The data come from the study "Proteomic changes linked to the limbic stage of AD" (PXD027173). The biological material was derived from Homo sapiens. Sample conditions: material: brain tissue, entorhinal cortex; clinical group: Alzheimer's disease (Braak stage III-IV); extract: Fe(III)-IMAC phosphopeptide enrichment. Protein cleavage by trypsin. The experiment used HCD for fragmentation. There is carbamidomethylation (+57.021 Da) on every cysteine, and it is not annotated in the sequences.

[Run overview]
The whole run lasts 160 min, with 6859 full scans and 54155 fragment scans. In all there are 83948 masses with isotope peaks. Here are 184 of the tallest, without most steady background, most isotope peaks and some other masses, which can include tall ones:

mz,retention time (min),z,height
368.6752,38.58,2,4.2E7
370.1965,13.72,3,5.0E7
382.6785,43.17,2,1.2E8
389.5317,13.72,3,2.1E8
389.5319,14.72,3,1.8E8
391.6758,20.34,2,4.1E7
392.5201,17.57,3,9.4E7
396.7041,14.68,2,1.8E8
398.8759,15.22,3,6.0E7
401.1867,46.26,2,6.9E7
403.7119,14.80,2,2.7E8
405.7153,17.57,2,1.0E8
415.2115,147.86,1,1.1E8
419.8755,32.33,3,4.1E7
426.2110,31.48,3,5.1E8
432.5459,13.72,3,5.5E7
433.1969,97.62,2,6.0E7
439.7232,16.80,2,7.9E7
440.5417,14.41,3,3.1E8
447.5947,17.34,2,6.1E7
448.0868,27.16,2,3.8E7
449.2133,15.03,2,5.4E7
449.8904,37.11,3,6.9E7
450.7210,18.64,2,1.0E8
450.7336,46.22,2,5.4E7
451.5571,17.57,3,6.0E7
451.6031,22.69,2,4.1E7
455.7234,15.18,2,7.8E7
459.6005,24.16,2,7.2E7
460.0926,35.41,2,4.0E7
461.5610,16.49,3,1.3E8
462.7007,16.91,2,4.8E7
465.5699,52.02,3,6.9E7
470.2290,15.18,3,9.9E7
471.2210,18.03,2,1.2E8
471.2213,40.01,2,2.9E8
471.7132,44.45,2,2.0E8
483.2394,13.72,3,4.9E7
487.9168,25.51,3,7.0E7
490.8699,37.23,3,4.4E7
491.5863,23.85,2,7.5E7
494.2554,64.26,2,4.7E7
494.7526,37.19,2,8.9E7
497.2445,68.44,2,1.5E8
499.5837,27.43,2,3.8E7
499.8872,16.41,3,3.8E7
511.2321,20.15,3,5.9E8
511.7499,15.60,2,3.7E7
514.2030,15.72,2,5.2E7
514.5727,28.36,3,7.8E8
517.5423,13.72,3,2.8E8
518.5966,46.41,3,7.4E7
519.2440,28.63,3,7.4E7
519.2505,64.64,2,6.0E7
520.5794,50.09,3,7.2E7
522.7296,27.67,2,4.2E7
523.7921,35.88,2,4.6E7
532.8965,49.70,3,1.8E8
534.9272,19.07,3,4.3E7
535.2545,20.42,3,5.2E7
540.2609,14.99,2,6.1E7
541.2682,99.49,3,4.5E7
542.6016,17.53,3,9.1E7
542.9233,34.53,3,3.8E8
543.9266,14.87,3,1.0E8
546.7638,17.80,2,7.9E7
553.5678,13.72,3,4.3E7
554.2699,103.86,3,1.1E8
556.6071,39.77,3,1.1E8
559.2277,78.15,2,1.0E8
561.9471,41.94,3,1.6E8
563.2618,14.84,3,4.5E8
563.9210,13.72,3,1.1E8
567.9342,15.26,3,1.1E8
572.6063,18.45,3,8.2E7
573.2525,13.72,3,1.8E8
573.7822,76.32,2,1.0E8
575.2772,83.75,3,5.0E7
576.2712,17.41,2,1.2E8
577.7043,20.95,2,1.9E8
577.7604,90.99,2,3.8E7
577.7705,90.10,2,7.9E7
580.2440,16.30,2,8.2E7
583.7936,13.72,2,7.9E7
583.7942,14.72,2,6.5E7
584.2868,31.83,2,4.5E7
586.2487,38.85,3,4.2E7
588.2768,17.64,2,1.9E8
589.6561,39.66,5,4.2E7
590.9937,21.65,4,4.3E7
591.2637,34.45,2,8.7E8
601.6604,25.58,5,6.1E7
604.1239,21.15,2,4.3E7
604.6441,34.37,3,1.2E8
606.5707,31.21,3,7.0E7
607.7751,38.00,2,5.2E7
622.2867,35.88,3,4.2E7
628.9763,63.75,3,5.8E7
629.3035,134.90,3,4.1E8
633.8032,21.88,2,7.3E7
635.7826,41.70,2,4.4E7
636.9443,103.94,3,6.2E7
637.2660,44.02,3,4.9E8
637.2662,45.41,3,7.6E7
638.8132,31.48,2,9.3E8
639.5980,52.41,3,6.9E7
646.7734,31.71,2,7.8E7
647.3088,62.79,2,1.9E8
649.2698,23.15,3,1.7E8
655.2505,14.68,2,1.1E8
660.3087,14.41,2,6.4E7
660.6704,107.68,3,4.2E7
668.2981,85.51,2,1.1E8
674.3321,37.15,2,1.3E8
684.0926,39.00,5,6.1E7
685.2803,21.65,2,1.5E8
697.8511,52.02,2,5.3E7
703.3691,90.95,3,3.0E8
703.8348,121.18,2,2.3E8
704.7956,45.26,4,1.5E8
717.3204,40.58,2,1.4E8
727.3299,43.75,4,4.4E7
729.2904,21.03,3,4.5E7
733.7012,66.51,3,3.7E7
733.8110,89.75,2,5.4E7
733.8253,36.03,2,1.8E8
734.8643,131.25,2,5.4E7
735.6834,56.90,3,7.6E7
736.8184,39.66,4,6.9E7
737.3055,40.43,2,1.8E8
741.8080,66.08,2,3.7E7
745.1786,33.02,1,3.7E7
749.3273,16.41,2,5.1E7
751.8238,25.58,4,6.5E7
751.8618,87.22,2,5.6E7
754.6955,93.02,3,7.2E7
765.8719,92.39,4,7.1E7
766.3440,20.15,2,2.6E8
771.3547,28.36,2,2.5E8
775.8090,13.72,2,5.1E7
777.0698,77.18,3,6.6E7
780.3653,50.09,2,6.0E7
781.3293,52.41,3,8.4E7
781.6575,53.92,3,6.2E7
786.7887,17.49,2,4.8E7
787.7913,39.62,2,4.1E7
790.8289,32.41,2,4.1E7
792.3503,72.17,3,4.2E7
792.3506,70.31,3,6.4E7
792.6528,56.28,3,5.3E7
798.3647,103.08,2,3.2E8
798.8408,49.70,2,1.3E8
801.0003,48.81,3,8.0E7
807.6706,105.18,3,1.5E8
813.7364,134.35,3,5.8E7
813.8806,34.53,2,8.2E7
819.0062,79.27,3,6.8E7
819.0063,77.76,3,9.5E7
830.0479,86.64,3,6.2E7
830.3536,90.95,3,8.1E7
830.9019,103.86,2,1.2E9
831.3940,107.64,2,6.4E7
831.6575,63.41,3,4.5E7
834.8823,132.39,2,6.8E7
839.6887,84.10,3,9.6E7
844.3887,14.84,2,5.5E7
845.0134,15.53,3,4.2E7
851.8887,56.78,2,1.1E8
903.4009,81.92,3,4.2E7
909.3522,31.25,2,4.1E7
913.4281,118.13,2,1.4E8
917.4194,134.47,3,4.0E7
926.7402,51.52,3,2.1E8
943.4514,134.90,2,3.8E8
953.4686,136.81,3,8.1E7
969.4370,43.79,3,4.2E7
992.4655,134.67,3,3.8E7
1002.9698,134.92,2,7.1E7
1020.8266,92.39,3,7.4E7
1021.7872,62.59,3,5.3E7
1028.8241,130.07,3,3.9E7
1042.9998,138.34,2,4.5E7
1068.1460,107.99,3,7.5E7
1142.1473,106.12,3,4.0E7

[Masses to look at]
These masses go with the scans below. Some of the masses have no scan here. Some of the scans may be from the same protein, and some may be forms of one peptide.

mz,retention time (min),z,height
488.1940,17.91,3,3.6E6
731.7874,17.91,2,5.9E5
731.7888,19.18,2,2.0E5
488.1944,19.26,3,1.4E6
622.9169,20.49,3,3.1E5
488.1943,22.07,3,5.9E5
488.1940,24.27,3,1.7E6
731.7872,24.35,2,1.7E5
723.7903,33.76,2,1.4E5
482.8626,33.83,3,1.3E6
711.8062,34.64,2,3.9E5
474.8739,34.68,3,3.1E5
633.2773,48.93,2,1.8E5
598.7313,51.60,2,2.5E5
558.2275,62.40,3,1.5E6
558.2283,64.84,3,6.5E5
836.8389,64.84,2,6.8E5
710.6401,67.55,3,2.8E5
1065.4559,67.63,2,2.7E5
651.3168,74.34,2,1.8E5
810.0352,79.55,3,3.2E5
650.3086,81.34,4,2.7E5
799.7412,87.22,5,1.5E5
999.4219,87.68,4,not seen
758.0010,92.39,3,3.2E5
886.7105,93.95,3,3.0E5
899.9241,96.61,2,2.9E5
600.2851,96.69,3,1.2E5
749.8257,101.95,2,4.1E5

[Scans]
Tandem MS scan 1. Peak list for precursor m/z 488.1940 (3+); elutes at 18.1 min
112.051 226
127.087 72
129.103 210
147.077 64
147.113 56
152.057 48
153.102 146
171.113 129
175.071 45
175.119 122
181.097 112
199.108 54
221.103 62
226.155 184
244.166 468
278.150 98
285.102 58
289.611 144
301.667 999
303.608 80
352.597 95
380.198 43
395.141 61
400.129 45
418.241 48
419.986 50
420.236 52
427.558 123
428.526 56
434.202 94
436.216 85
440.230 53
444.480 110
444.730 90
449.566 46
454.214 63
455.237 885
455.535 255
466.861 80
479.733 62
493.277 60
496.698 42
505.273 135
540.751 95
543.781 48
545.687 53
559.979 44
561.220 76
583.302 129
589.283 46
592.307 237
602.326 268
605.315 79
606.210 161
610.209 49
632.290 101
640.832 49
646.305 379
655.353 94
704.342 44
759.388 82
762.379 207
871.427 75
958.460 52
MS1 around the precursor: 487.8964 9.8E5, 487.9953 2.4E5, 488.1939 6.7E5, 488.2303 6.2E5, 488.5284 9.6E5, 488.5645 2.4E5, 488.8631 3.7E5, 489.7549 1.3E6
Top hit: M[+15.9949]HDS[+79.9663]HLGSEEPK (99%)
Protein: Excitatory amino acid transporter 2 (SLC1A2, P43004)
Peak annotations: 147.113 -> y1 | 244.166 -> y2 | 589.283 -> y5 | 646.305 -> y6 | 759.388 -> y7 | 380.198 -> y7^2 | 285.102 -> b2 | 400.129 -> b3 | 352.597 -> b5^2 | 545.687 -> b9^2 | 610.209 -> b10^2 | 129.103 -> y1-H2O | 226.155 -> y2-H2O | 540.751 -> y10-H3PO4^2 | 221.103 -> b2-CH4SO | 606.210 -> b5-H3PO4 | 303.608 -> b5-H3PO4^2 | 496.698 -> b9-H3PO4^2 | 561.220 -> b10-H3PO4^2 | 455.535 -> p-H3PO4^3 | 466.861 -> p-CH4SO^3

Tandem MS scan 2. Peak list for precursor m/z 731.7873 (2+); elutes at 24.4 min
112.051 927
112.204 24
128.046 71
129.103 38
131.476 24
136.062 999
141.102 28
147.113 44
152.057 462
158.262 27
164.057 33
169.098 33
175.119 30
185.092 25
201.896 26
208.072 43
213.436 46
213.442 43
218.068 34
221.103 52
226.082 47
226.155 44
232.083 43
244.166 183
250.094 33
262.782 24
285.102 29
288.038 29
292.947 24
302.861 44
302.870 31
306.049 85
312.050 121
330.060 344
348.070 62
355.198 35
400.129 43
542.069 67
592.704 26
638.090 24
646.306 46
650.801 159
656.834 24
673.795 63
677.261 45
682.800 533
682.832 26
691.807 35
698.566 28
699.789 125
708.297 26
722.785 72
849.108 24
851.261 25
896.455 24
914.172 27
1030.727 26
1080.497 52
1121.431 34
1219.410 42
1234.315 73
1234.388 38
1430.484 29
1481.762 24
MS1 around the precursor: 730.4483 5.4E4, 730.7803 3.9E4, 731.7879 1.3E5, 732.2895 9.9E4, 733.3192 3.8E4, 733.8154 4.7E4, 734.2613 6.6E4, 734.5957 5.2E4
Same neutral mass as scan 1, at another charge, but 6 min later. Recurring here: scan 1's b2, b3, y1, y2 and y6.
Top hit: M[+15.9949]HDS[+79.9663]HLGSEEPK (99%)
Protein: Excitatory amino acid transporter 2 (SLC1A2, P43004)
Peak annotations: 147.113 -> y1 | 244.166 -> y2 | 646.306 -> y6 | 896.455 -> y8 | 285.102 -> b2 | 400.129 -> b3 | 1219.410 -> b10 | 129.103 -> y1-H2O | 226.155 -> y2-H2O | 355.198 -> y3-H2O | 1080.497 -> y10-H3PO4 | 221.103 -> b2-CH4SO | 1121.431 -> b10-H3PO4 | 682.800 -> p-H3PO4^2 | 699.789 -> p-CH4SO^2 | 722.785 -> p-H2O^2

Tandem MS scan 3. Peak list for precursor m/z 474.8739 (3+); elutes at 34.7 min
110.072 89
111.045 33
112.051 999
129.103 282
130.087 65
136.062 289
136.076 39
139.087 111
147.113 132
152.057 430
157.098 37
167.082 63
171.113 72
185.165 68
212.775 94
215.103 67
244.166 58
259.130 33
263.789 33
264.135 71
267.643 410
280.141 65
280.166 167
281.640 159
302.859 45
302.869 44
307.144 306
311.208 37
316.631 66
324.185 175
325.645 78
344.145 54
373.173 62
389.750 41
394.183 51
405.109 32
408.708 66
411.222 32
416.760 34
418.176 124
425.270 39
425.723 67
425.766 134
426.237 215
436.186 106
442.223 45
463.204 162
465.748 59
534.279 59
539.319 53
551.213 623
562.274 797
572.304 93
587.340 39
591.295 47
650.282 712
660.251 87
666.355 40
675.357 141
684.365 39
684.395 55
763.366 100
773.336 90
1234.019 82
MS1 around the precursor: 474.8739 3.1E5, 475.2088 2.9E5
Top hit: AAHNS[+79.9663]VIVDECK (99%)
Protein: Excitatory amino acid transporter 2 (SLC1A2, P43004)
Peak annotations: 147.113 -> y1 | 307.144 -> y2 | 436.186 -> y3 | 551.213 -> y4 | 650.282 -> y5 | 325.645 -> y5^2 | 763.366 -> y6 | 280.141 -> b3 | 394.183 -> b4 | 660.251 -> b6 | 773.336 -> b7 | 129.103 -> y1-H2O | 130.087 -> y1-NH3 | 418.176 -> y3-H2O | 463.204 -> b5-H3PO4 | 562.274 -> b6-H3PO4 | 281.640 -> b6-H3PO4^2 | 675.357 -> b7-H3PO4 | 215.103 -> VD internal | 344.145 -> VDE internal | 405.109 -> DEC internal | 110.072 -> imm. H

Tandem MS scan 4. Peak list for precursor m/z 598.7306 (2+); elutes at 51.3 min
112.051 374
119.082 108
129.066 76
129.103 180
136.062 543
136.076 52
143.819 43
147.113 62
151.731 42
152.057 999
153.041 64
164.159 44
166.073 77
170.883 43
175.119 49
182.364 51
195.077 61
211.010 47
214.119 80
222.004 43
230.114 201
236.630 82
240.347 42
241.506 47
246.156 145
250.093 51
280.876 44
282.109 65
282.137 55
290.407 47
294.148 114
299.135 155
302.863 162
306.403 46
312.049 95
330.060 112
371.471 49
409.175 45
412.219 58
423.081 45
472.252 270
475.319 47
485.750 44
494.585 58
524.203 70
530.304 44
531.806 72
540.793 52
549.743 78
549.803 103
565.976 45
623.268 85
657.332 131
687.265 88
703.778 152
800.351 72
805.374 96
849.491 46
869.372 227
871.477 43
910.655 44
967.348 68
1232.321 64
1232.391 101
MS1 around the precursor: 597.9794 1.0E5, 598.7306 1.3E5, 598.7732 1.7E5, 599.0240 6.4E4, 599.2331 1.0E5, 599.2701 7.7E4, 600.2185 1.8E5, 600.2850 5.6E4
Top hit: TQS[+79.9663]IYDDM[+15.9949]K (99%)
Protein: Excitatory amino acid transporter 2 (SLC1A2, P43004)
Peak annotations: 147.113 -> y1 | 294.148 -> y2 | 409.175 -> y3 | 524.203 -> y4 | 687.265 -> y5 | 800.351 -> y6 | 967.348 -> y7 | 230.114 -> b2 | 129.103 -> y1-H2O | 623.268 -> y5-CH4SO | 869.372 -> y7-H3PO4 | 299.135 -> b3-H3PO4 | 412.219 -> b4-H3PO4 | 549.743 -> p-H3PO4^2 | 136.076 -> imm. Y

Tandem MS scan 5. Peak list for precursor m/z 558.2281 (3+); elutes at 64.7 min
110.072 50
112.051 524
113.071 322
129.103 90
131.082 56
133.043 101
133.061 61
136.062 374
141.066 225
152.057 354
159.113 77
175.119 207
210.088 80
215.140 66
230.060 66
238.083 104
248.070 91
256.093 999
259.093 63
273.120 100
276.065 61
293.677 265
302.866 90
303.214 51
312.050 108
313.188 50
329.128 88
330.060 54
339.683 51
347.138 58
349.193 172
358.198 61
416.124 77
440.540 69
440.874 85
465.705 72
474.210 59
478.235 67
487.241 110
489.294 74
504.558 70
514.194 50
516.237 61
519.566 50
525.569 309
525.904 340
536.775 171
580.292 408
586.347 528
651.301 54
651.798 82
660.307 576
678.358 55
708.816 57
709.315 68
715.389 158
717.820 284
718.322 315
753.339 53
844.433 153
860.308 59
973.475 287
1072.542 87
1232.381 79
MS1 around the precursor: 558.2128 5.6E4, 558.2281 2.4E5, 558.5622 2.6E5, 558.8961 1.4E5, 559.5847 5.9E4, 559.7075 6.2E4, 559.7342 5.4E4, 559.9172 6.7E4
Top hit: S[+79.9663]ADCSVEEEPWKR (99%)
Protein: Excitatory amino acid transporter 2 (SLC1A2, P43004)
Peak annotations: 175.119 -> y1 | 303.214 -> y2 | 489.294 -> y3 | 586.347 -> y4 | 293.677 -> y4^2 | 715.389 -> y5 | 358.198 -> y5^2 | 844.433 -> y6 | 973.475 -> y7 | 487.241 -> y7^2 | 1072.542 -> y8 | 536.775 -> y8^2 | 580.292 -> y9^2 | 660.307 -> y10^2 | 440.540 -> y10^3 | 717.820 -> y11^2 | 753.339 -> y12^2 | 349.193 -> y5-H2O^2 | 478.235 -> y7-H2O^2 | 651.301 -> y10-H2O^2 | 651.798 -> y10-NH3^2 | 708.816 -> y11-H2O^2 | 141.066 -> b2-H3PO4 | 256.093 -> b3-H3PO4 | 416.124 -> b4-H3PO4 | 860.308 -> b8-H3PO4 | 525.569 -> p-H3PO4^3 | 230.060 -> CS-H2O internal | 248.070 -> CS internal | 259.093 -> EE internal | 276.065 -> DC internal | 329.128 -> CSV-H2O internal | 347.138 -> CSV internal | 133.043 -> imm. C(cam) | 440.874 -> y10^3+i | 525.904 -> p-H3PO4^3+i | 709.315 -> y11-H2O^2+i | 718.322 -> y11^2+i

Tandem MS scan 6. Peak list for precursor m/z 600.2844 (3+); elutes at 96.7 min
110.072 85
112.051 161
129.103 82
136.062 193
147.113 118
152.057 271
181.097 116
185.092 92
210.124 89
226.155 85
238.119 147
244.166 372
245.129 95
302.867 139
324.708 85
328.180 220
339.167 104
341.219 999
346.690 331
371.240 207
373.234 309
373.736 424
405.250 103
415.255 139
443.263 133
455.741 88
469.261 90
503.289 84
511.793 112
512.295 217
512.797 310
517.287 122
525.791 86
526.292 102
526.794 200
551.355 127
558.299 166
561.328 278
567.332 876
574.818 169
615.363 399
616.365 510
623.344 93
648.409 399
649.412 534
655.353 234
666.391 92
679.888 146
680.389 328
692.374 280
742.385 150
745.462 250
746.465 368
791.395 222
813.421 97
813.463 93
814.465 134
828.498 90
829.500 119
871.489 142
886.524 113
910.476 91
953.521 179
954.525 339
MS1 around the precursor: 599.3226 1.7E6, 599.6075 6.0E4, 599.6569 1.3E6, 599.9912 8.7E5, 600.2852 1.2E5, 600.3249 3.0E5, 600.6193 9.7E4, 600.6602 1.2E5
Top hit: DS[+79.9663]PPLLDAPASPPQASR (90%)
Protein: Membrane-associated phosphatidylinositol transfer protein 3 (PITPNM3, Q9BZ71)
Peak annotations: 558.299 -> y5 | 655.353 -> y6 | 328.180 -> y6^2 | 742.385 -> y7 | 813.421 -> y8 | 910.476 -> y9 | 455.741 -> y9^2 | 791.395 -> b8-H3PO4

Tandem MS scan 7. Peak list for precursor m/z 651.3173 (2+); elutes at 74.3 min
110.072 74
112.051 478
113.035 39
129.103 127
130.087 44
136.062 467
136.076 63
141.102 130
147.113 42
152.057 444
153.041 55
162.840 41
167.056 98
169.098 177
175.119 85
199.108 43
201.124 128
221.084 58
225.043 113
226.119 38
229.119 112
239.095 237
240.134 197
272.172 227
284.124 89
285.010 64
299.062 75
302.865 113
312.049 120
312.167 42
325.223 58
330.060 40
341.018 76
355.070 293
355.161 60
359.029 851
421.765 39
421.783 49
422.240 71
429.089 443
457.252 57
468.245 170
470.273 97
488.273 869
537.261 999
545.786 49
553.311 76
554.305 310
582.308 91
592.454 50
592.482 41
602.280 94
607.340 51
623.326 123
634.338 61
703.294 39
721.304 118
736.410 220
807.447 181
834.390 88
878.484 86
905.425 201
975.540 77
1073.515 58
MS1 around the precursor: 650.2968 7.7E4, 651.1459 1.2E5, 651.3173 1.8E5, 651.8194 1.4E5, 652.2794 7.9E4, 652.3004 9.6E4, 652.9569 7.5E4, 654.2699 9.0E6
Top hit: LDPAALS[+79.9663]PANPR (99%)
Protein: Membrane-associated phosphatidylinositol transfer protein 3 (PITPNM3, Q9BZ71)
Peak annotations: 175.119 -> y1 | 272.172 -> y2 | 457.252 -> y4 | 554.305 -> y5 | 721.304 -> y6 | 834.390 -> y7 | 905.425 -> y8 | 1073.515 -> y10 | 537.261 -> y10^2 | 229.119 -> b2 | 468.245 -> b5 | 623.326 -> y6-H3PO4 | 703.294 -> y6-H2O | 312.167 -> y6-H3PO4^2 | 736.410 -> y7-H3PO4 | 807.447 -> y8-H3PO4 | 878.484 -> y9-H3PO4 | 975.540 -> y10-H3PO4 | 488.273 -> y10-H3PO4^2 | 545.786 -> y11-H3PO4^2 | 201.124 -> a2 | 141.102 -> PA-CO internal | 169.098 -> PA internal | 240.134 -> PAA internal | 284.124 -> DPA internal | 355.161 -> DPAA internal

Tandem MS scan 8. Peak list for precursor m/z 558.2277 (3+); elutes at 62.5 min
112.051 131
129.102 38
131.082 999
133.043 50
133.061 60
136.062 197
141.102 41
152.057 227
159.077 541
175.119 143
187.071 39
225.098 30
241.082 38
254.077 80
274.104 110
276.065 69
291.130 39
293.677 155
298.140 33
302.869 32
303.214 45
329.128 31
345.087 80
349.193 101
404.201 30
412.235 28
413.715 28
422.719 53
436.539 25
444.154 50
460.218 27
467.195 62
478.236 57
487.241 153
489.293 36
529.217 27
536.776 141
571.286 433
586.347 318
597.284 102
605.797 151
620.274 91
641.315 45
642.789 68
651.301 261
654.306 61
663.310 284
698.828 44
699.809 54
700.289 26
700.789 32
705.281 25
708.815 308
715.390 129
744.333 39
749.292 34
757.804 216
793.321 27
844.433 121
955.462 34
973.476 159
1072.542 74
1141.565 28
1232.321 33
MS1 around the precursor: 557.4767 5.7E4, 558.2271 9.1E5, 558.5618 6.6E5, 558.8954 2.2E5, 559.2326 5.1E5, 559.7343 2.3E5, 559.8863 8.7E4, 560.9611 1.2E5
Same precursor as scan 5, but 2 min earlier. A modification may sit on another residue here, which would move the fragments between the two sites. The peaks in common include that scan's y4, y4^2, y5, y6, y7, y7^2, y8 and y8^2.
Top hit: SADCS[+79.9663]VEEEPWKR (99%)
Protein: Excitatory amino acid transporter 2 (SLC1A2, P43004)
Peak annotations: 175.119 -> y1 | 303.214 -> y2 | 489.293 -> y3 | 586.347 -> y4 | 293.677 -> y4^2 | 715.390 -> y5 | 844.433 -> y6 | 422.719 -> y6^2 | 973.476 -> y7 | 487.241 -> y7^2 | 1072.542 -> y8 | 536.776 -> y8^2 | 620.274 -> y9^2 | 700.289 -> y10^2 | 467.195 -> y10^3 | 757.804 -> y11^2 | 793.321 -> y12^2 | 529.217 -> y12^3 | 159.077 -> b2 | 274.104 -> b3 | 349.193 -> y5-H2O^2 | 413.715 -> y6-H2O^2 | 955.462 -> y7-H2O | 478.236 -> y7-H2O^2 | 1141.565 -> y9-H3PO4 | 571.286 -> y9-H3PO4^2 | 651.301 -> y10-H3PO4^2 | 708.815 -> y11-H3PO4^2 | 749.292 -> y11-NH3^2 | 744.333 -> y12-H3PO4^2 | 700.789 -> b12-H3PO4^2 | 131.082 -> a2 | 187.071 -> AD internal | 276.065 -> DC internal | 412.235 -> PWK internal | 133.043 -> imm. C(cam)

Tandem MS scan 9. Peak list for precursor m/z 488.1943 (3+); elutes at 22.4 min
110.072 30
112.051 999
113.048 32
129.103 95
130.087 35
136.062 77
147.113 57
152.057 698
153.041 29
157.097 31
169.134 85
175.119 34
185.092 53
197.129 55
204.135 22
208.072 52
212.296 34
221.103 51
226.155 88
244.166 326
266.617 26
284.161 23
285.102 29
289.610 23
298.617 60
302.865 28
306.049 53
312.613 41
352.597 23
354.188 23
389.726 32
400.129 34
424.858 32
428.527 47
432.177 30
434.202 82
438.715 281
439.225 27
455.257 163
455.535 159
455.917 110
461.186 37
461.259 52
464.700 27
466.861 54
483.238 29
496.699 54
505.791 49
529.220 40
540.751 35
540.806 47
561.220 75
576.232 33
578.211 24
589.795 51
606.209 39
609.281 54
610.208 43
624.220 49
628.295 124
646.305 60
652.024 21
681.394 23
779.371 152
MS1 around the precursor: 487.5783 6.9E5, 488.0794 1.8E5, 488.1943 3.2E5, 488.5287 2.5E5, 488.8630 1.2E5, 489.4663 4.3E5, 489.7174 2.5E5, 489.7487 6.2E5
The same precursor as scan 1, but 4 min later. A modification may sit on another residue here, which would move the fragments between the two sites. Recurring here: scan 1's b2, b3, b10^2, y1 and y2.
Top hit: M[+15.9949]HDSHLGS[+79.9663]EEPK (95%); or M[+15.9949]HDS[+79.9663]HLGSEEPK (5%)
The site of the modification is ambiguous.
Protein: Excitatory amino acid transporter 2 (SLC1A2, P43004)
Peak annotations under the best match: 147.113 -> y1 | 244.166 -> y2 | 285.102 -> b2 | 400.129 -> b3 | 624.220 -> b5 | 312.613 -> b5^2 | 610.208 -> b10^2 | 129.103 -> y1-H2O | 130.087 -> y1-NH3 | 226.155 -> y2-H2O | 628.295 -> y6-H3PO4 | 483.238 -> y9-H3PO4^2 | 540.751 -> y10-H3PO4^2 | 609.281 -> y11-H3PO4^2 | 221.103 -> b2-CH4SO | 606.209 -> b5-H2O | 432.177 -> b8-H3PO4^2 | 496.699 -> b9-H3PO4^2 | 561.220 -> b10-H3PO4^2 | 455.535 -> p-H3PO4^3 | 466.861 -> p-CH4SO^3 | 110.072 -> imm. H

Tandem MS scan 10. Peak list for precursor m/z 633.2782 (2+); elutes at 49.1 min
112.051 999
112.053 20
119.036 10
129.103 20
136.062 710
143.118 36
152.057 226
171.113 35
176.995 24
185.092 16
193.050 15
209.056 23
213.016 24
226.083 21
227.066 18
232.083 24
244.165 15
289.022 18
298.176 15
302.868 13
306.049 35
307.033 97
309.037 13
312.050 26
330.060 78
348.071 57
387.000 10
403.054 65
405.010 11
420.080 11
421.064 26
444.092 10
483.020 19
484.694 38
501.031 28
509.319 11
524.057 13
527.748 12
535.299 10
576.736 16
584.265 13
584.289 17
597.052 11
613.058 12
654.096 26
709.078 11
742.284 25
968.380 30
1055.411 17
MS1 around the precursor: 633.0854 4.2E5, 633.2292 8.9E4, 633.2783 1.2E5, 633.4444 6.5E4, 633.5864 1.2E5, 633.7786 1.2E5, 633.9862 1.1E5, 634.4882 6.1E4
Top hit: LPSPEPSM[+15.9949]S[+79.9663]PK (65%); or LPSPEPS[+79.9663]M[+15.9949]SPK (20%)
The site of the modification is ambiguous.
Protein: Centriolar coiled-coil protein of 110 kDa (CCP110, O43303)
Peak annotations under the best match: 244.165 -> y2 | 742.284 -> y6 | 968.380 -> y8 | 484.694 -> y8^2 | 1055.411 -> y9 | 576.736 -> y10^2 | 298.176 -> b3 | 129.103 -> y1-H2O | 527.748 -> y10-H3PO4^2 | 584.289 -> p-H3PO4^2

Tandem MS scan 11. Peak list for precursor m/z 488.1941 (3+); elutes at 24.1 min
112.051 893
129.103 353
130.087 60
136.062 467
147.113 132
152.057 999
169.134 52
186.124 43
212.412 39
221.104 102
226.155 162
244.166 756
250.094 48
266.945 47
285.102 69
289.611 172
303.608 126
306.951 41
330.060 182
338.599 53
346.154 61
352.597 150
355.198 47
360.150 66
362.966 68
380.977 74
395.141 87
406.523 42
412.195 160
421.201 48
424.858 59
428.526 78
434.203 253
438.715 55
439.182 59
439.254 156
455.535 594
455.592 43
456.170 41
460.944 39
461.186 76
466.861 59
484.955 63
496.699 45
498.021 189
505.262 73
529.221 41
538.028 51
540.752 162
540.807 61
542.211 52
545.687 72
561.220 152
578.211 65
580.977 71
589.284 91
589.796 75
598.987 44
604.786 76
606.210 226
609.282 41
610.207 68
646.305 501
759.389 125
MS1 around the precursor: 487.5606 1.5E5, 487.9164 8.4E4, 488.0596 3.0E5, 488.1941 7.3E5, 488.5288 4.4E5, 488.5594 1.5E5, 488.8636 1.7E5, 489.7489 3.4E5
Same precursor as scan 1, but 6 min later. Recurring here: that scan's b5^2, b9^2, b10^2, y1, y2, y5, y6 and y7.
Top hit: M[+15.9949]HDS[+79.9663]HLGSEEPK (99%)
Protein: Excitatory amino acid transporter 2 (SLC1A2, P43004)
Peak annotations: 147.113 -> y1 | 244.166 -> y2 | 589.284 -> y5 | 646.305 -> y6 | 759.389 -> y7 | 439.182 -> y11^3 | 285.102 -> b2 | 352.597 -> b5^2 | 545.687 -> b9^2 | 610.207 -> b10^2 | 129.103 -> y1-H2O | 130.087 -> y1-NH3 | 226.155 -> y2-H2O | 355.198 -> y3-H2O | 540.752 -> y10-H3PO4^2 | 609.282 -> y11-H3PO4^2 | 221.104 -> b2-CH4SO | 606.210 -> b5-H3PO4 | 303.608 -> b5-H3PO4^2 | 360.150 -> b6-H3PO4^2 | 496.699 -> b9-H3PO4^2 | 561.220 -> b10-H3PO4^2 | 455.535 -> p-H3PO4^3 | 466.861 -> p-CH4SO^3

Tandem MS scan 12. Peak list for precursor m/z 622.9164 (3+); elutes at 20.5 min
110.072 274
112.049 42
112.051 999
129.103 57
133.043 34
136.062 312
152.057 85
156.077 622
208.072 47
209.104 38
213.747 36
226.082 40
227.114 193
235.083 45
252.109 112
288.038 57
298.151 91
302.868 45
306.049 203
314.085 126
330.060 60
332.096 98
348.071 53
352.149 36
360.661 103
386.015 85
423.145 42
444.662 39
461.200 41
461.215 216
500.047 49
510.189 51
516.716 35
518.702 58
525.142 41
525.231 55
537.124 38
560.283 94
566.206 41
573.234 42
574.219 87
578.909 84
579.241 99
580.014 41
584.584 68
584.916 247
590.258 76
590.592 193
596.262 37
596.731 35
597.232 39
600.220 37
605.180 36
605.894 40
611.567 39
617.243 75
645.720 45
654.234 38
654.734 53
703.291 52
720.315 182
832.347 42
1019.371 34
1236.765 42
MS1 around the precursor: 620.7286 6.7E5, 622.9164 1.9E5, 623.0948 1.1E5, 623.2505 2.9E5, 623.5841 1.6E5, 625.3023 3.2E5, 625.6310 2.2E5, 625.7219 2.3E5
Top hit: NHRESNS[+79.9663]NQCVYAAH (85%); or NHRES[+79.9663]NSNQCVYAAH (15%)
The site of the modification is ambiguous.
Protein: Excitatory amino acid transporter 2 (SLC1A2, P43004)
Peak annotations under the best match: 156.077 -> y1 | 227.114 -> y2 | 298.151 -> y3 | 461.215 -> y4 | 560.283 -> y5 | 720.315 -> y6 | 360.661 -> y6^2 | 252.109 -> b2 | 1019.371 -> b8 | 510.189 -> b8^2 | 574.219 -> b9^2 | 654.234 -> b10^2 | 209.104 -> y2-H2O | 235.083 -> b2-NH3 | 461.200 -> b8-H3PO4^2 | 525.231 -> b9-H3PO4^2 | 645.720 -> b10-NH3^2 | 590.258 -> p-H3PO4^3 | 617.243 -> p-NH3^3 | 110.072 -> imm. H | 133.043 -> imm. C(cam) | 654.734 -> b10^2+i

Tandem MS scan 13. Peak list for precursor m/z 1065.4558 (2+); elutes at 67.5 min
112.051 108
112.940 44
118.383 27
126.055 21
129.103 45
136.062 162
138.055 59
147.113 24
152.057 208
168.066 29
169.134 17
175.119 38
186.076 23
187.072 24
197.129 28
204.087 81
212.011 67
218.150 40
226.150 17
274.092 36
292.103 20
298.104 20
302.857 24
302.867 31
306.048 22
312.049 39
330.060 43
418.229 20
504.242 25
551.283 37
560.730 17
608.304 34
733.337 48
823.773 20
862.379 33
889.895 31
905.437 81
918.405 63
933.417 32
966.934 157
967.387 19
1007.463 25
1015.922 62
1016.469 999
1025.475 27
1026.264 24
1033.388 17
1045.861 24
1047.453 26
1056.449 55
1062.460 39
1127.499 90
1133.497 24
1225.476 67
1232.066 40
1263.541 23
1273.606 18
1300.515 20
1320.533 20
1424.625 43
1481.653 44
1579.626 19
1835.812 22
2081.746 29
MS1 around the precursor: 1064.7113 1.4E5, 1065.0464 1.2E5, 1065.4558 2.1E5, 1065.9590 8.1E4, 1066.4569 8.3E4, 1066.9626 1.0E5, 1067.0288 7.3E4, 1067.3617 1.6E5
Top hit: VPGPAEGPAEPAAEAS[+79.9663]DEAER (90%)
Protein: Transmembrane protein 132A (TMEM132A, Q24JP5)
Peak annotations: 175.119 -> y1 | 504.242 -> y4 | 1225.476 -> y11 | 1579.626 -> y15 | 967.387 -> y19^2 | 1015.922 -> y20^2 | 197.129 -> b2 | 551.283 -> b6 | 608.304 -> b7 | 905.437 -> b10 | 1273.606 -> b14 | 1127.499 -> y11-H3PO4 | 1424.625 -> y14-H3PO4 | 1481.653 -> y15-H3PO4 | 889.895 -> y18-H3PO4^2 | 1835.812 -> y19-H3PO4 | 918.405 -> y19-H3PO4^2 | 966.934 -> y20-H3PO4^2 | 169.134 -> a2 | 1016.469 -> p-H3PO4^2 | 1056.449 -> p-H2O^2 | 187.072 -> EG internal

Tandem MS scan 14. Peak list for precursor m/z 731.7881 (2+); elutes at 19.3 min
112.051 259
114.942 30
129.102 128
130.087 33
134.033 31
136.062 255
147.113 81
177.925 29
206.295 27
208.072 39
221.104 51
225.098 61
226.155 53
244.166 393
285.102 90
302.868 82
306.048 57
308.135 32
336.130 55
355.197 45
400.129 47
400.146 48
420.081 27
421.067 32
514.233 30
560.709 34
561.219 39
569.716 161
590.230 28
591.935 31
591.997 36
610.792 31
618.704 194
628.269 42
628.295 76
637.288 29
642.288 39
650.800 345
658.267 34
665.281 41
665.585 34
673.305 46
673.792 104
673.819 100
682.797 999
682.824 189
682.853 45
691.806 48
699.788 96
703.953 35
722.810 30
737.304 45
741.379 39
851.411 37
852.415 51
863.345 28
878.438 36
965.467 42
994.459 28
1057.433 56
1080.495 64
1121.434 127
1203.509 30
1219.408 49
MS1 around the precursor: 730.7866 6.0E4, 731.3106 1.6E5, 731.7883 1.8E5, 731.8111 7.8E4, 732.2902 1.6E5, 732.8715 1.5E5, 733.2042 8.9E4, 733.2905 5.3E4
The same neutral mass as scan 9, at another charge, but 3 min earlier. The peaks in common include scan 9's b2, b3, y1 and y2.
Top hit: M[+15.9949]HDSHLGS[+79.9663]EEPK (99%)
Protein: Excitatory amino acid transporter 2 (SLC1A2, P43004)
Peak annotations: 147.113 -> y1 | 244.166 -> y2 | 658.267 -> y11^2 | 285.102 -> b2 | 400.129 -> b3 | 737.304 -> b6 | 1219.408 -> b10 | 129.102 -> y1-H2O | 130.087 -> y1-NH3 | 226.155 -> y2-H2O | 355.197 -> y3-H2O | 628.295 -> y6-H3PO4 | 741.379 -> y7-H3PO4 | 878.438 -> y8-H3PO4 | 965.467 -> y9-H3PO4 | 1080.495 -> y10-H3PO4 | 221.104 -> b2-CH4SO | 336.130 -> b3-CH4SO | 673.305 -> b6-CH4SO | 863.345 -> b8-H3PO4 | 1121.434 -> b10-H3PO4 | 561.219 -> b10-H3PO4^2 | 682.797 -> p-H3PO4^2 | 699.788 -> p-CH4SO^2 | 225.098 -> SH internal

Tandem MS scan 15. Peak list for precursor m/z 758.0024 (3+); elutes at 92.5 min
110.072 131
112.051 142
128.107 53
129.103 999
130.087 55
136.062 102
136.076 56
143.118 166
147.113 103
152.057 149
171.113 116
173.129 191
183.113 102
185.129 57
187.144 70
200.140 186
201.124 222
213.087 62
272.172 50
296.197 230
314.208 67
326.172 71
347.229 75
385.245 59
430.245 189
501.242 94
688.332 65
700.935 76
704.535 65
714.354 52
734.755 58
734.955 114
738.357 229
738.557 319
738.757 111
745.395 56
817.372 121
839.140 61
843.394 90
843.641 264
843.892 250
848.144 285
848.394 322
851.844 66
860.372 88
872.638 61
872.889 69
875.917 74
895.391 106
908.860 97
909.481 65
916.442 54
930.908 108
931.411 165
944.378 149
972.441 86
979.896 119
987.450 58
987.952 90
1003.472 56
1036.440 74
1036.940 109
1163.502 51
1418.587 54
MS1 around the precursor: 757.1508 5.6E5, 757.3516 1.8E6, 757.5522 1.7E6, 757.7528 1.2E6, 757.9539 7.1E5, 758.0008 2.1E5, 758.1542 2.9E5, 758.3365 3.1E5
Top hit: VTLAAN[+0.9840]GKS[+79.9663]ADCSVEEEPWK (90%)
Protein: Excitatory amino acid transporter 2 (SLC1A2, P43004)
Peak annotations: 147.113 -> y1 | 430.245 -> y3 | 688.332 -> y5 | 817.372 -> y6 | 916.442 -> y7 | 1003.472 -> y8 | 1163.502 -> y9 | 908.860 -> y15^2 | 944.378 -> y16^2 | 979.896 -> y17^2 | 1036.440 -> y18^2 | 201.124 -> b2 | 314.208 -> b3 | 385.245 -> b4 | 129.103 -> y1-H2O | 130.087 -> y1-NH3 | 1418.587 -> y12-H3PO4 | 895.391 -> y16-H3PO4^2 | 930.908 -> y17-H3PO4^2 | 987.450 -> y18-H3PO4^2 | 183.113 -> b2-H2O | 296.197 -> b3-H2O | 872.889 -> b17-H3PO4^2 | 173.129 -> a2 | 931.411 -> y17-H3PO4^2+i | 987.952 -> y18-H3PO4^2+i | 1036.940 -> y18^2+i

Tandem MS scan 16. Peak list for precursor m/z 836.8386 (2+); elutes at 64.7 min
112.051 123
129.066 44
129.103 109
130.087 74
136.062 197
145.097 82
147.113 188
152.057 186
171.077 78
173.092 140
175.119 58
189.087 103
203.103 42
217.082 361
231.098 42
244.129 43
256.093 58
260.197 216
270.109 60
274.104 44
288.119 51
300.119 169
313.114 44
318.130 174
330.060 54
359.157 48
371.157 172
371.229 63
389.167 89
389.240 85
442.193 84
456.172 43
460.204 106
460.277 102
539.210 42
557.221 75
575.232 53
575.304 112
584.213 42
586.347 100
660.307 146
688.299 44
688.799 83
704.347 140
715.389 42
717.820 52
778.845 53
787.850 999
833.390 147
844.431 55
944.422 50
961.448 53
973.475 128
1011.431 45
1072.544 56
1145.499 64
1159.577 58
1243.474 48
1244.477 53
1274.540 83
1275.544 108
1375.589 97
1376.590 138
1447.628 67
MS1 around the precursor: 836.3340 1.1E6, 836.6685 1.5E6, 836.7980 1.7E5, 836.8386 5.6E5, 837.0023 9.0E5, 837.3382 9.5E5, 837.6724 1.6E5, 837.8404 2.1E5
The same neutral mass as scan 5, at another charge and at about the same time. The peaks in common include scan 5's y1, y4, y5, y6, y7, y8, y10^2 and y11^2.
Top hit: S[+79.9663]ADCSVEEEPWKR (99%)
Protein: Excitatory amino acid transporter 2 (SLC1A2, P43004)
Peak annotations: 175.119 -> y1 | 586.347 -> y4 | 715.389 -> y5 | 844.431 -> y6 | 973.475 -> y7 | 1072.544 -> y8 | 1159.577 -> y9 | 660.307 -> y10^2 | 717.820 -> y11^2 | 256.093 -> b3-H3PO4 | 787.850 -> p-H3PO4^2

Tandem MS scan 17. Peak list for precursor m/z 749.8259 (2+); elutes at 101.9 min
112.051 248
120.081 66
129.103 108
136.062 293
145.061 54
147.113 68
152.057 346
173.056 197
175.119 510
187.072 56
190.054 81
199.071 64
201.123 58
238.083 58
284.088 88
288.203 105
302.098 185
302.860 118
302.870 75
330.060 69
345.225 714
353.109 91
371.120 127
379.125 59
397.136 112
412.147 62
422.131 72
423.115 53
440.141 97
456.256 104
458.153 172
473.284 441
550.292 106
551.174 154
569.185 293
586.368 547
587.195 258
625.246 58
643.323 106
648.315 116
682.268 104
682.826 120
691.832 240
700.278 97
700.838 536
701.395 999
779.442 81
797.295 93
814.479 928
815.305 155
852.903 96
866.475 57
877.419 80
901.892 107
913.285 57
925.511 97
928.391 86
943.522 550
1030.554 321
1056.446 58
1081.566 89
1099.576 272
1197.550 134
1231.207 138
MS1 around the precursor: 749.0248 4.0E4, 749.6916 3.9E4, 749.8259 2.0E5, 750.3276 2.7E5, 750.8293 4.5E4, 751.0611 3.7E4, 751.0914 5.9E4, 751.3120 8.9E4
Top hit: unidentified

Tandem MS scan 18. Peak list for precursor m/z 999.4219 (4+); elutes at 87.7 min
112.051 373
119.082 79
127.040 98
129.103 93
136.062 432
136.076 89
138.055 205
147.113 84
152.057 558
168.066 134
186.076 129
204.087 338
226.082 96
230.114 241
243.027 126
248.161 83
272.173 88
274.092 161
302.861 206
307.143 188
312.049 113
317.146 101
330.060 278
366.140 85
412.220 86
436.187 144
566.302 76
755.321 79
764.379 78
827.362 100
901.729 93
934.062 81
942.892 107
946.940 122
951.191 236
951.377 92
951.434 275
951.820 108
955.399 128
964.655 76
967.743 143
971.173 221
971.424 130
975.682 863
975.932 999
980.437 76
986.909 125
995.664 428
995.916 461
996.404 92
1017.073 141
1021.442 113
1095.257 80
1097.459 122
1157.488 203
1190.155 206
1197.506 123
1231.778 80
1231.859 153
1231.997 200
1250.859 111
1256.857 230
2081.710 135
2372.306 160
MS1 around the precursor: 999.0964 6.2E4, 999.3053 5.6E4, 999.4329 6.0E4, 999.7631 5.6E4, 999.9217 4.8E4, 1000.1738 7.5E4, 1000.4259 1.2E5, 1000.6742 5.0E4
Top hit: TQSIYDDMKN[+0.9840]HRESNSNQCVY[+79.9663]AAHNSVIVDECK at M+1 (30%); or TQSIYDDMKNHRESNSN[+0.9840]QCVY[+79.9663]AAHNSVIVDECK at M+1 (25%); or TQSIYDDMKNHRESN[+0.9840]SNQCVY[+79.9663]AAHNSVIVDECK at M+1 (15%); or TQSIY[+79.9663]DDMKNHRESNSNQCVYAAHNSVIVDECK at M+2 (5%)
Protein: Excitatory amino acid transporter 2 (SLC1A2, P43004), if the peptide is right
Peak annotations under the best match: 147.113 -> y1 | 307.143 -> y2 | 436.187 -> y3 | 986.909 -> y16^2 | 230.114 -> b2 | 317.146 -> b3 | 1197.506 -> b10 | 129.103 -> y1-H2O | 412.220 -> b4-H2O | 136.076 -> imm. Y

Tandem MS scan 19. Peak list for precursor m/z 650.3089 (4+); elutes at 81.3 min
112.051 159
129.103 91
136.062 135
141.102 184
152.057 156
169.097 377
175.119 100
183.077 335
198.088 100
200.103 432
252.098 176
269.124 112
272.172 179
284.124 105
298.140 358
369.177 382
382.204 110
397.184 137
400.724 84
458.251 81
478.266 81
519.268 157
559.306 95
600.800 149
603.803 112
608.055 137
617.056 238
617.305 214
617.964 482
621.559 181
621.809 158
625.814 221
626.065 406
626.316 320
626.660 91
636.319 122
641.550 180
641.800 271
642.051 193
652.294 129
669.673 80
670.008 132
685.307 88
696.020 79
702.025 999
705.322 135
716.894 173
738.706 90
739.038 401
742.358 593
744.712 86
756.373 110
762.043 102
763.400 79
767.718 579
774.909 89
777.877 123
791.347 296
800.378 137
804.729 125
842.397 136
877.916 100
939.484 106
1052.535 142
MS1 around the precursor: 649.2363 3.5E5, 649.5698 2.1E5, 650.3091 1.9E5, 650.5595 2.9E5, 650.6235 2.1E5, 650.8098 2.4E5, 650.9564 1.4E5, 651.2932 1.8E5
Top hit: AQS[+79.9663]QPESDKDHERPLPALSWAR (90%)
Protein: Membrane-associated phosphatidylinositol transfer protein 3 (PITPNM3, Q9BZ71)
Peak annotations: 175.119 -> y1 | 519.268 -> y4 | 400.724 -> y7^2 | 716.894 -> y12^2 | 478.266 -> y12^3 | 559.306 -> y14^3 | 939.484 -> y16^2 | 626.660 -> y16^3 | 669.673 -> y17^3 | 1052.535 -> y18^2 | 702.025 -> y18^3 | 744.712 -> y19^3 | 800.378 -> y20^3 | 200.103 -> b2 | 183.077 -> b2-NH3 | 269.124 -> b3-H3PO4 | 397.184 -> b4-H3PO4 | 625.814 -> p-H3PO4^4 | 626.065 -> p-H3PO4^4+i | 626.316 -> p-H3PO4^4+2i | 670.008 -> y17^3+i

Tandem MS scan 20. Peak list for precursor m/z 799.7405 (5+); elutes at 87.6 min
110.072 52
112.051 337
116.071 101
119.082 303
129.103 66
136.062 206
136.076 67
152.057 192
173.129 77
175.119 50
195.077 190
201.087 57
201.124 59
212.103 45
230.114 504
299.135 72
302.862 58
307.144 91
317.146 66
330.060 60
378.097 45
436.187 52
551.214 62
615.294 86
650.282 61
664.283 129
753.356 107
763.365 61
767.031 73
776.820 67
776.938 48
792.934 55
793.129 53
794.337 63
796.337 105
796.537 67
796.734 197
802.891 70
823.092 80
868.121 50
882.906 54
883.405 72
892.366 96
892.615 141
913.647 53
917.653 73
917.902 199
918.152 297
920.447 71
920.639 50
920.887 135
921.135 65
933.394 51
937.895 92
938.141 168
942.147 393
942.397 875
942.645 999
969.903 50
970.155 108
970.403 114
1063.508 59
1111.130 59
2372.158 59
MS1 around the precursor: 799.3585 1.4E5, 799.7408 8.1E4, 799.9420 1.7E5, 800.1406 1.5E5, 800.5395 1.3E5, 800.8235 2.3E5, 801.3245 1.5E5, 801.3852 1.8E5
Top hit: TQSIY[+79.9663]DDMKNHRESNSN[+0.9840]QCVYAAHNSVIVDECK at M+1 (20%); or TQSIY[+79.9663]DDMKNHRESN[+0.9840]SNQCVYAAHNSVIVDECK at M+1 (20%); or TQSIY[+79.9663]DDMKN[+0.9840]HRESNSNQCVYAAHNSVIVDECK at M+1 (20%); or TQSIY[+79.9663]DDMKNHRESNSNQ[+0.9840]CVYAAHNSVIVDECK at M+1 (5%)
Protein: Excitatory amino acid transporter 2 (SLC1A2, P43004), if the peptide is right
Peak annotations under the best match: 307.144 -> y2 | 436.187 -> y3 | 551.214 -> y4 | 650.282 -> y5 | 763.365 -> y6 | 1063.508 -> y9 | 753.356 -> y13^2 | 802.891 -> y14^2 | 882.906 -> y15^2 | 230.114 -> b2 | 317.146 -> b3 | 129.103 -> y1-H2O | 212.103 -> b2-H2O | 299.135 -> b3-H2O | 776.820 -> b12-NH3^2 | 110.072 -> imm. H | 136.076 -> imm. Y | 883.405 -> y15^2+i

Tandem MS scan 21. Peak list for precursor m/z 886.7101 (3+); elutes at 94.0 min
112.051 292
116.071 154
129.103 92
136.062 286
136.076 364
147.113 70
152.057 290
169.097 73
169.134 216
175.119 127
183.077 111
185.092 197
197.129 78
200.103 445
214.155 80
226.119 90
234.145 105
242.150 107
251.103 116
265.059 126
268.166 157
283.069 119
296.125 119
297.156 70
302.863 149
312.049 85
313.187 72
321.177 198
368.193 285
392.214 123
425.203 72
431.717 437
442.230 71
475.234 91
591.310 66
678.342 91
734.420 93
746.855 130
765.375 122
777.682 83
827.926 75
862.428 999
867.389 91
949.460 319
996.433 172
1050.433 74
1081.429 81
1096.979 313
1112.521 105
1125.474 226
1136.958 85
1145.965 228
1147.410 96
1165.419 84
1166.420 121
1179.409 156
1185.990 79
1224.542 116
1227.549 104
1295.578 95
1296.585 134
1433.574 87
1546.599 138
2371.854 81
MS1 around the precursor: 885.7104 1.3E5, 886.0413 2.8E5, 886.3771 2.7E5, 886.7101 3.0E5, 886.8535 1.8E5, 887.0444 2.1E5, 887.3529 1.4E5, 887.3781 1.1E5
Top hit: KGSIS[+79.9663]STQDT[+79.9663]PVAVEEDCSLASSK at M+2 (15%); or KGSIS[+79.9663]S[+79.9663]TQDTPVAVEEDCSLASSK at M+2 (15%); or KGS[+79.9663]IS[+79.9663]STQDTPVAVEEDCSLASSK at M+2 (10%); or KGSISS[+79.9663]TQDT[+79.9663]PVAVEEDCSLASSK at M+2 (10%)
The site of the modification is ambiguous.
Protein: Membrane-associated phosphatidylinositol transfer protein 3 (PITPNM3, Q9BZ71), if the peptide is right
Peak annotations under the best match: 147.113 -> y1 | 234.145 -> y2 | 321.177 -> y3 | 392.214 -> y4 | 867.389 -> y8 | 996.433 -> y9 | 1125.474 -> y10 | 1224.542 -> y11 | 1295.578 -> y12 | 1165.419 -> b10 | 129.103 -> y1-H2O | 169.097 -> b2-NH3 | 1147.410 -> b10-H2O | 1166.420 -> b10+i | 1296.585 -> y12+i
Likely co-fragmented peptide: AQPAPPELNS[+79.9663]ESEDYSPSSSETVR (3+), giving 175.119 -> y1 | 200.103 -> b2 | 297.156 -> b3 | 368.193 -> b4 | 591.310 -> y5 | 678.342 -> y6 | 765.375 -> y7 | 862.428 -> y8 | 949.460 -> y9 | 1112.521 -> y10 | 1227.549 -> y11

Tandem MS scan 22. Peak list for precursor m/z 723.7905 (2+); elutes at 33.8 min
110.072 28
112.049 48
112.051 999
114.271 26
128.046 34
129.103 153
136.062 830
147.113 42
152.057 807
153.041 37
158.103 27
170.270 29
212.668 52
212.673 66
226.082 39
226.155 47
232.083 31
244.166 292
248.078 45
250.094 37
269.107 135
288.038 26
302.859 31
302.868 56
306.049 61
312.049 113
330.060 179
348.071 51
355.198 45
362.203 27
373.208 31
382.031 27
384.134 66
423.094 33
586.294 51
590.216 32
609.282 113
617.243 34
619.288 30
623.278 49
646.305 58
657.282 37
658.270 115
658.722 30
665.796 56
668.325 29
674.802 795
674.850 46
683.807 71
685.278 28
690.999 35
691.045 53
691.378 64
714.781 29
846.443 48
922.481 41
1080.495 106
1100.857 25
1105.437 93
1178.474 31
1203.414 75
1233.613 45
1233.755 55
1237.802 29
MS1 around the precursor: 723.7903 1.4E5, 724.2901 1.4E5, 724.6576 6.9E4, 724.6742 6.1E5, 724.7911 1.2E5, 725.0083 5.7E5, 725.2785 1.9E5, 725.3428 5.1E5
Relative to scan 2, the neutral mass is about 15.99 Da lighter. Recurring here: scan 2's y1, y2 and y6. Moved by the same mass: scan 2's b2 to 269.107, b3 to 384.134, b10 to 1203.414.
Top hit: MHDS[+79.9663]HLGSEEPK (98%)
Protein: Excitatory amino acid transporter 2 (SLC1A2, P43004)
Peak annotations: 147.113 -> y1 | 244.166 -> y2 | 373.208 -> y3 | 646.305 -> y6 | 1178.474 -> y10 | 658.270 -> y11^2 | 269.107 -> b2 | 384.134 -> b3 | 1203.414 -> b10 | 129.103 -> y1-H2O | 226.155 -> y2-H2O | 355.198 -> y3-H2O | 1080.495 -> y10-H3PO4 | 609.282 -> y11-H3PO4^2 | 590.216 -> b5-H3PO4 | 1105.437 -> b10-H3PO4 | 674.802 -> p-H3PO4^2 | 714.781 -> p-H2O^2 | 110.072 -> imm. H

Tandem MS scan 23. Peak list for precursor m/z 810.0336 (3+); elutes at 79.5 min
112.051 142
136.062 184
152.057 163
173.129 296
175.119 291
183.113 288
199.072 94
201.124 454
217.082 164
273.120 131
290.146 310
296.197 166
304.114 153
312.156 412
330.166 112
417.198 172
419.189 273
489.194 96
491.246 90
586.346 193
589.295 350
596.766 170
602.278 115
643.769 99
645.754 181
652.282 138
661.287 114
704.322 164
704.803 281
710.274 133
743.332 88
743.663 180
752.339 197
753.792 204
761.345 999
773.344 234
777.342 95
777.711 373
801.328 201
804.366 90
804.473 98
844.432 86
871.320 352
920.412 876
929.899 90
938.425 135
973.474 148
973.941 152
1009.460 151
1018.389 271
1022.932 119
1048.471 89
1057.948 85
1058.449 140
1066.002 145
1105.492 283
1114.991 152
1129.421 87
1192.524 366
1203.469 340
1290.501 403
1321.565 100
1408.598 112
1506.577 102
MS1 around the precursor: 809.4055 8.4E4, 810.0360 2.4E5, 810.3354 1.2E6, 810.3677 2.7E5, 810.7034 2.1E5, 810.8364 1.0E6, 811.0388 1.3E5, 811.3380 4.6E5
Relative to scan 15, the neutral mass is about 156.09 Da heavier. Recurring here: that scan's b2. Shifted by that mass, divided by the ion's charge: scan 15's y3 to 586.346 (y4 here), y5 to 844.432 (y6 here), y6 to 973.474 (y7 here), y17^2 to 1057.948 (y18^2 here).
Top hit: VTLAAN[+0.9840]GKS[+79.9663]ADCSVEEEPWKR (80%)
Protein: Excitatory amino acid transporter 2 (SLC1A2, P43004), if the peptide is right
Peak annotations: 175.119 -> y1 | 586.346 -> y4 | 844.432 -> y6 | 973.474 -> y7 | 1057.948 -> y18^2 | 743.332 -> y19^3 | 201.124 -> b2 | 1105.492 -> y19-H2O^2 | 183.113 -> b2-H2O | 296.197 -> b3-H2O | 173.129 -> a2 | 804.366 -> p-NH3^3 | 743.663 -> y19^3+i | 1058.449 -> y18^2+i

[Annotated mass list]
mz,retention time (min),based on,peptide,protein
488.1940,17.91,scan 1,M[+15.9949]HDS[+79.9663]HLGSEEPK,SLC1A2
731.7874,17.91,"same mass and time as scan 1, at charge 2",M[+15.9949]HDS[+79.9663]HLGSEEPK,SLC1A2
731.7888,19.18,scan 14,M[+15.9949]HDSHLGS[+79.9663]EEPK,SLC1A2
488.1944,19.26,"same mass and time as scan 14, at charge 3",M[+15.9949]HDSHLGS[+79.9663]EEPK,SLC1A2
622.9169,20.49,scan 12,NHRESNS[+79.9663]NQCVYAAH (site uncertain),SLC1A2
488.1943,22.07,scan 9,M[+15.9949]HDSHLGS[+79.9663]EEPK (site uncertain),SLC1A2
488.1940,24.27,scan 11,M[+15.9949]HDS[+79.9663]HLGSEEPK,SLC1A2
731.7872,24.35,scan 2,M[+15.9949]HDS[+79.9663]HLGSEEPK,SLC1A2
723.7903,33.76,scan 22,MHDS[+79.9663]HLGSEEPK,SLC1A2
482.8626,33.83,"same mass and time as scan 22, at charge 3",MHDS[+79.9663]HLGSEEPK,SLC1A2
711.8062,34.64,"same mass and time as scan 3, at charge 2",AAHNS[+79.9663]VIVDECK,SLC1A2
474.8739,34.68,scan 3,AAHNS[+79.9663]VIVDECK,SLC1A2
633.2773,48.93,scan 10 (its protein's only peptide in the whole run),LPSPEPSM[+15.9949]S[+79.9663]PK (site uncertain),CCP110 (rests on one peptide)
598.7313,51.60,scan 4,TQS[+79.9663]IYDDM[+15.9949]K,SLC1A2
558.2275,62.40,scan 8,SADCS[+79.9663]VEEEPWKR,SLC1A2
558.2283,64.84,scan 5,S[+79.9663]ADCSVEEEPWKR,SLC1A2
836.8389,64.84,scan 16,S[+79.9663]ADCSVEEEPWKR,SLC1A2
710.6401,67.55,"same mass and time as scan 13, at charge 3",VPGPAEGPAEPAAEAS[+79.9663]DEAER,TMEM132A
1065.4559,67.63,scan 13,VPGPAEGPAEPAAEAS[+79.9663]DEAER,TMEM132A
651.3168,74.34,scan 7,LDPAALS[+79.9663]PANPR,PITPNM3
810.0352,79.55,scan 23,VTLAAN[+0.9840]GKS[+79.9663]ADCSVEEEPWKR (uncertain),"SLC1A2, if the peptide is right"
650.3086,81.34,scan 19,AQS[+79.9663]QPESDKDHERPLPALSWAR,PITPNM3
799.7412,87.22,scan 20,TQSIY[+79.9663]DDMKNHRESNSN[+0.9840]QCVYAAHNSVIVDECK at M+1 (only a guess),"SLC1A2, if the peptide is right"
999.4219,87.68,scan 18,TQSIYDDMKN[+0.9840]HRESNSNQCVY[+79.9663]AAHNSVIVDECK at M+1 (only a guess),"SLC1A2, if the peptide is right"
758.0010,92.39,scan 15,VTLAAN[+0.9840]GKS[+79.9663]ADCSVEEEPWK,SLC1A2
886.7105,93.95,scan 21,KGSIS[+79.9663]STQDT[+79.9663]PVAVEEDCSLASSK at M+2 (only a guess),"PITPNM3, if the peptide is right"
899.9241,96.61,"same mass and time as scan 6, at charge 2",DS[+79.9663]PPLLDAPASPPQASR,PITPNM3
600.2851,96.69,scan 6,DS[+79.9663]PPLLDAPASPPQASR,PITPNM3
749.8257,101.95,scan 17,no label,-

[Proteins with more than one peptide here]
- Scans 1, 2, 3, 4, 5, 8, 9, 11, 12, 14, 15, 16 and 22: 6 peptides of Excitatory amino acid transporter 2 (SLC1A2, P43004). These scans cover residues 18-29 and 519-572 of its 574 residues. Scans 18, 20 and 23 may belong here too.
- Scans 6, 7 and 19: 3 peptides of Membrane-associated phosphatidylinositol transfer protein 3 (PITPNM3, Q9BZ71). These scans cover residues 494-510, 606-617 and 944-965 of its 974 residues. Scan 21 may belong here too.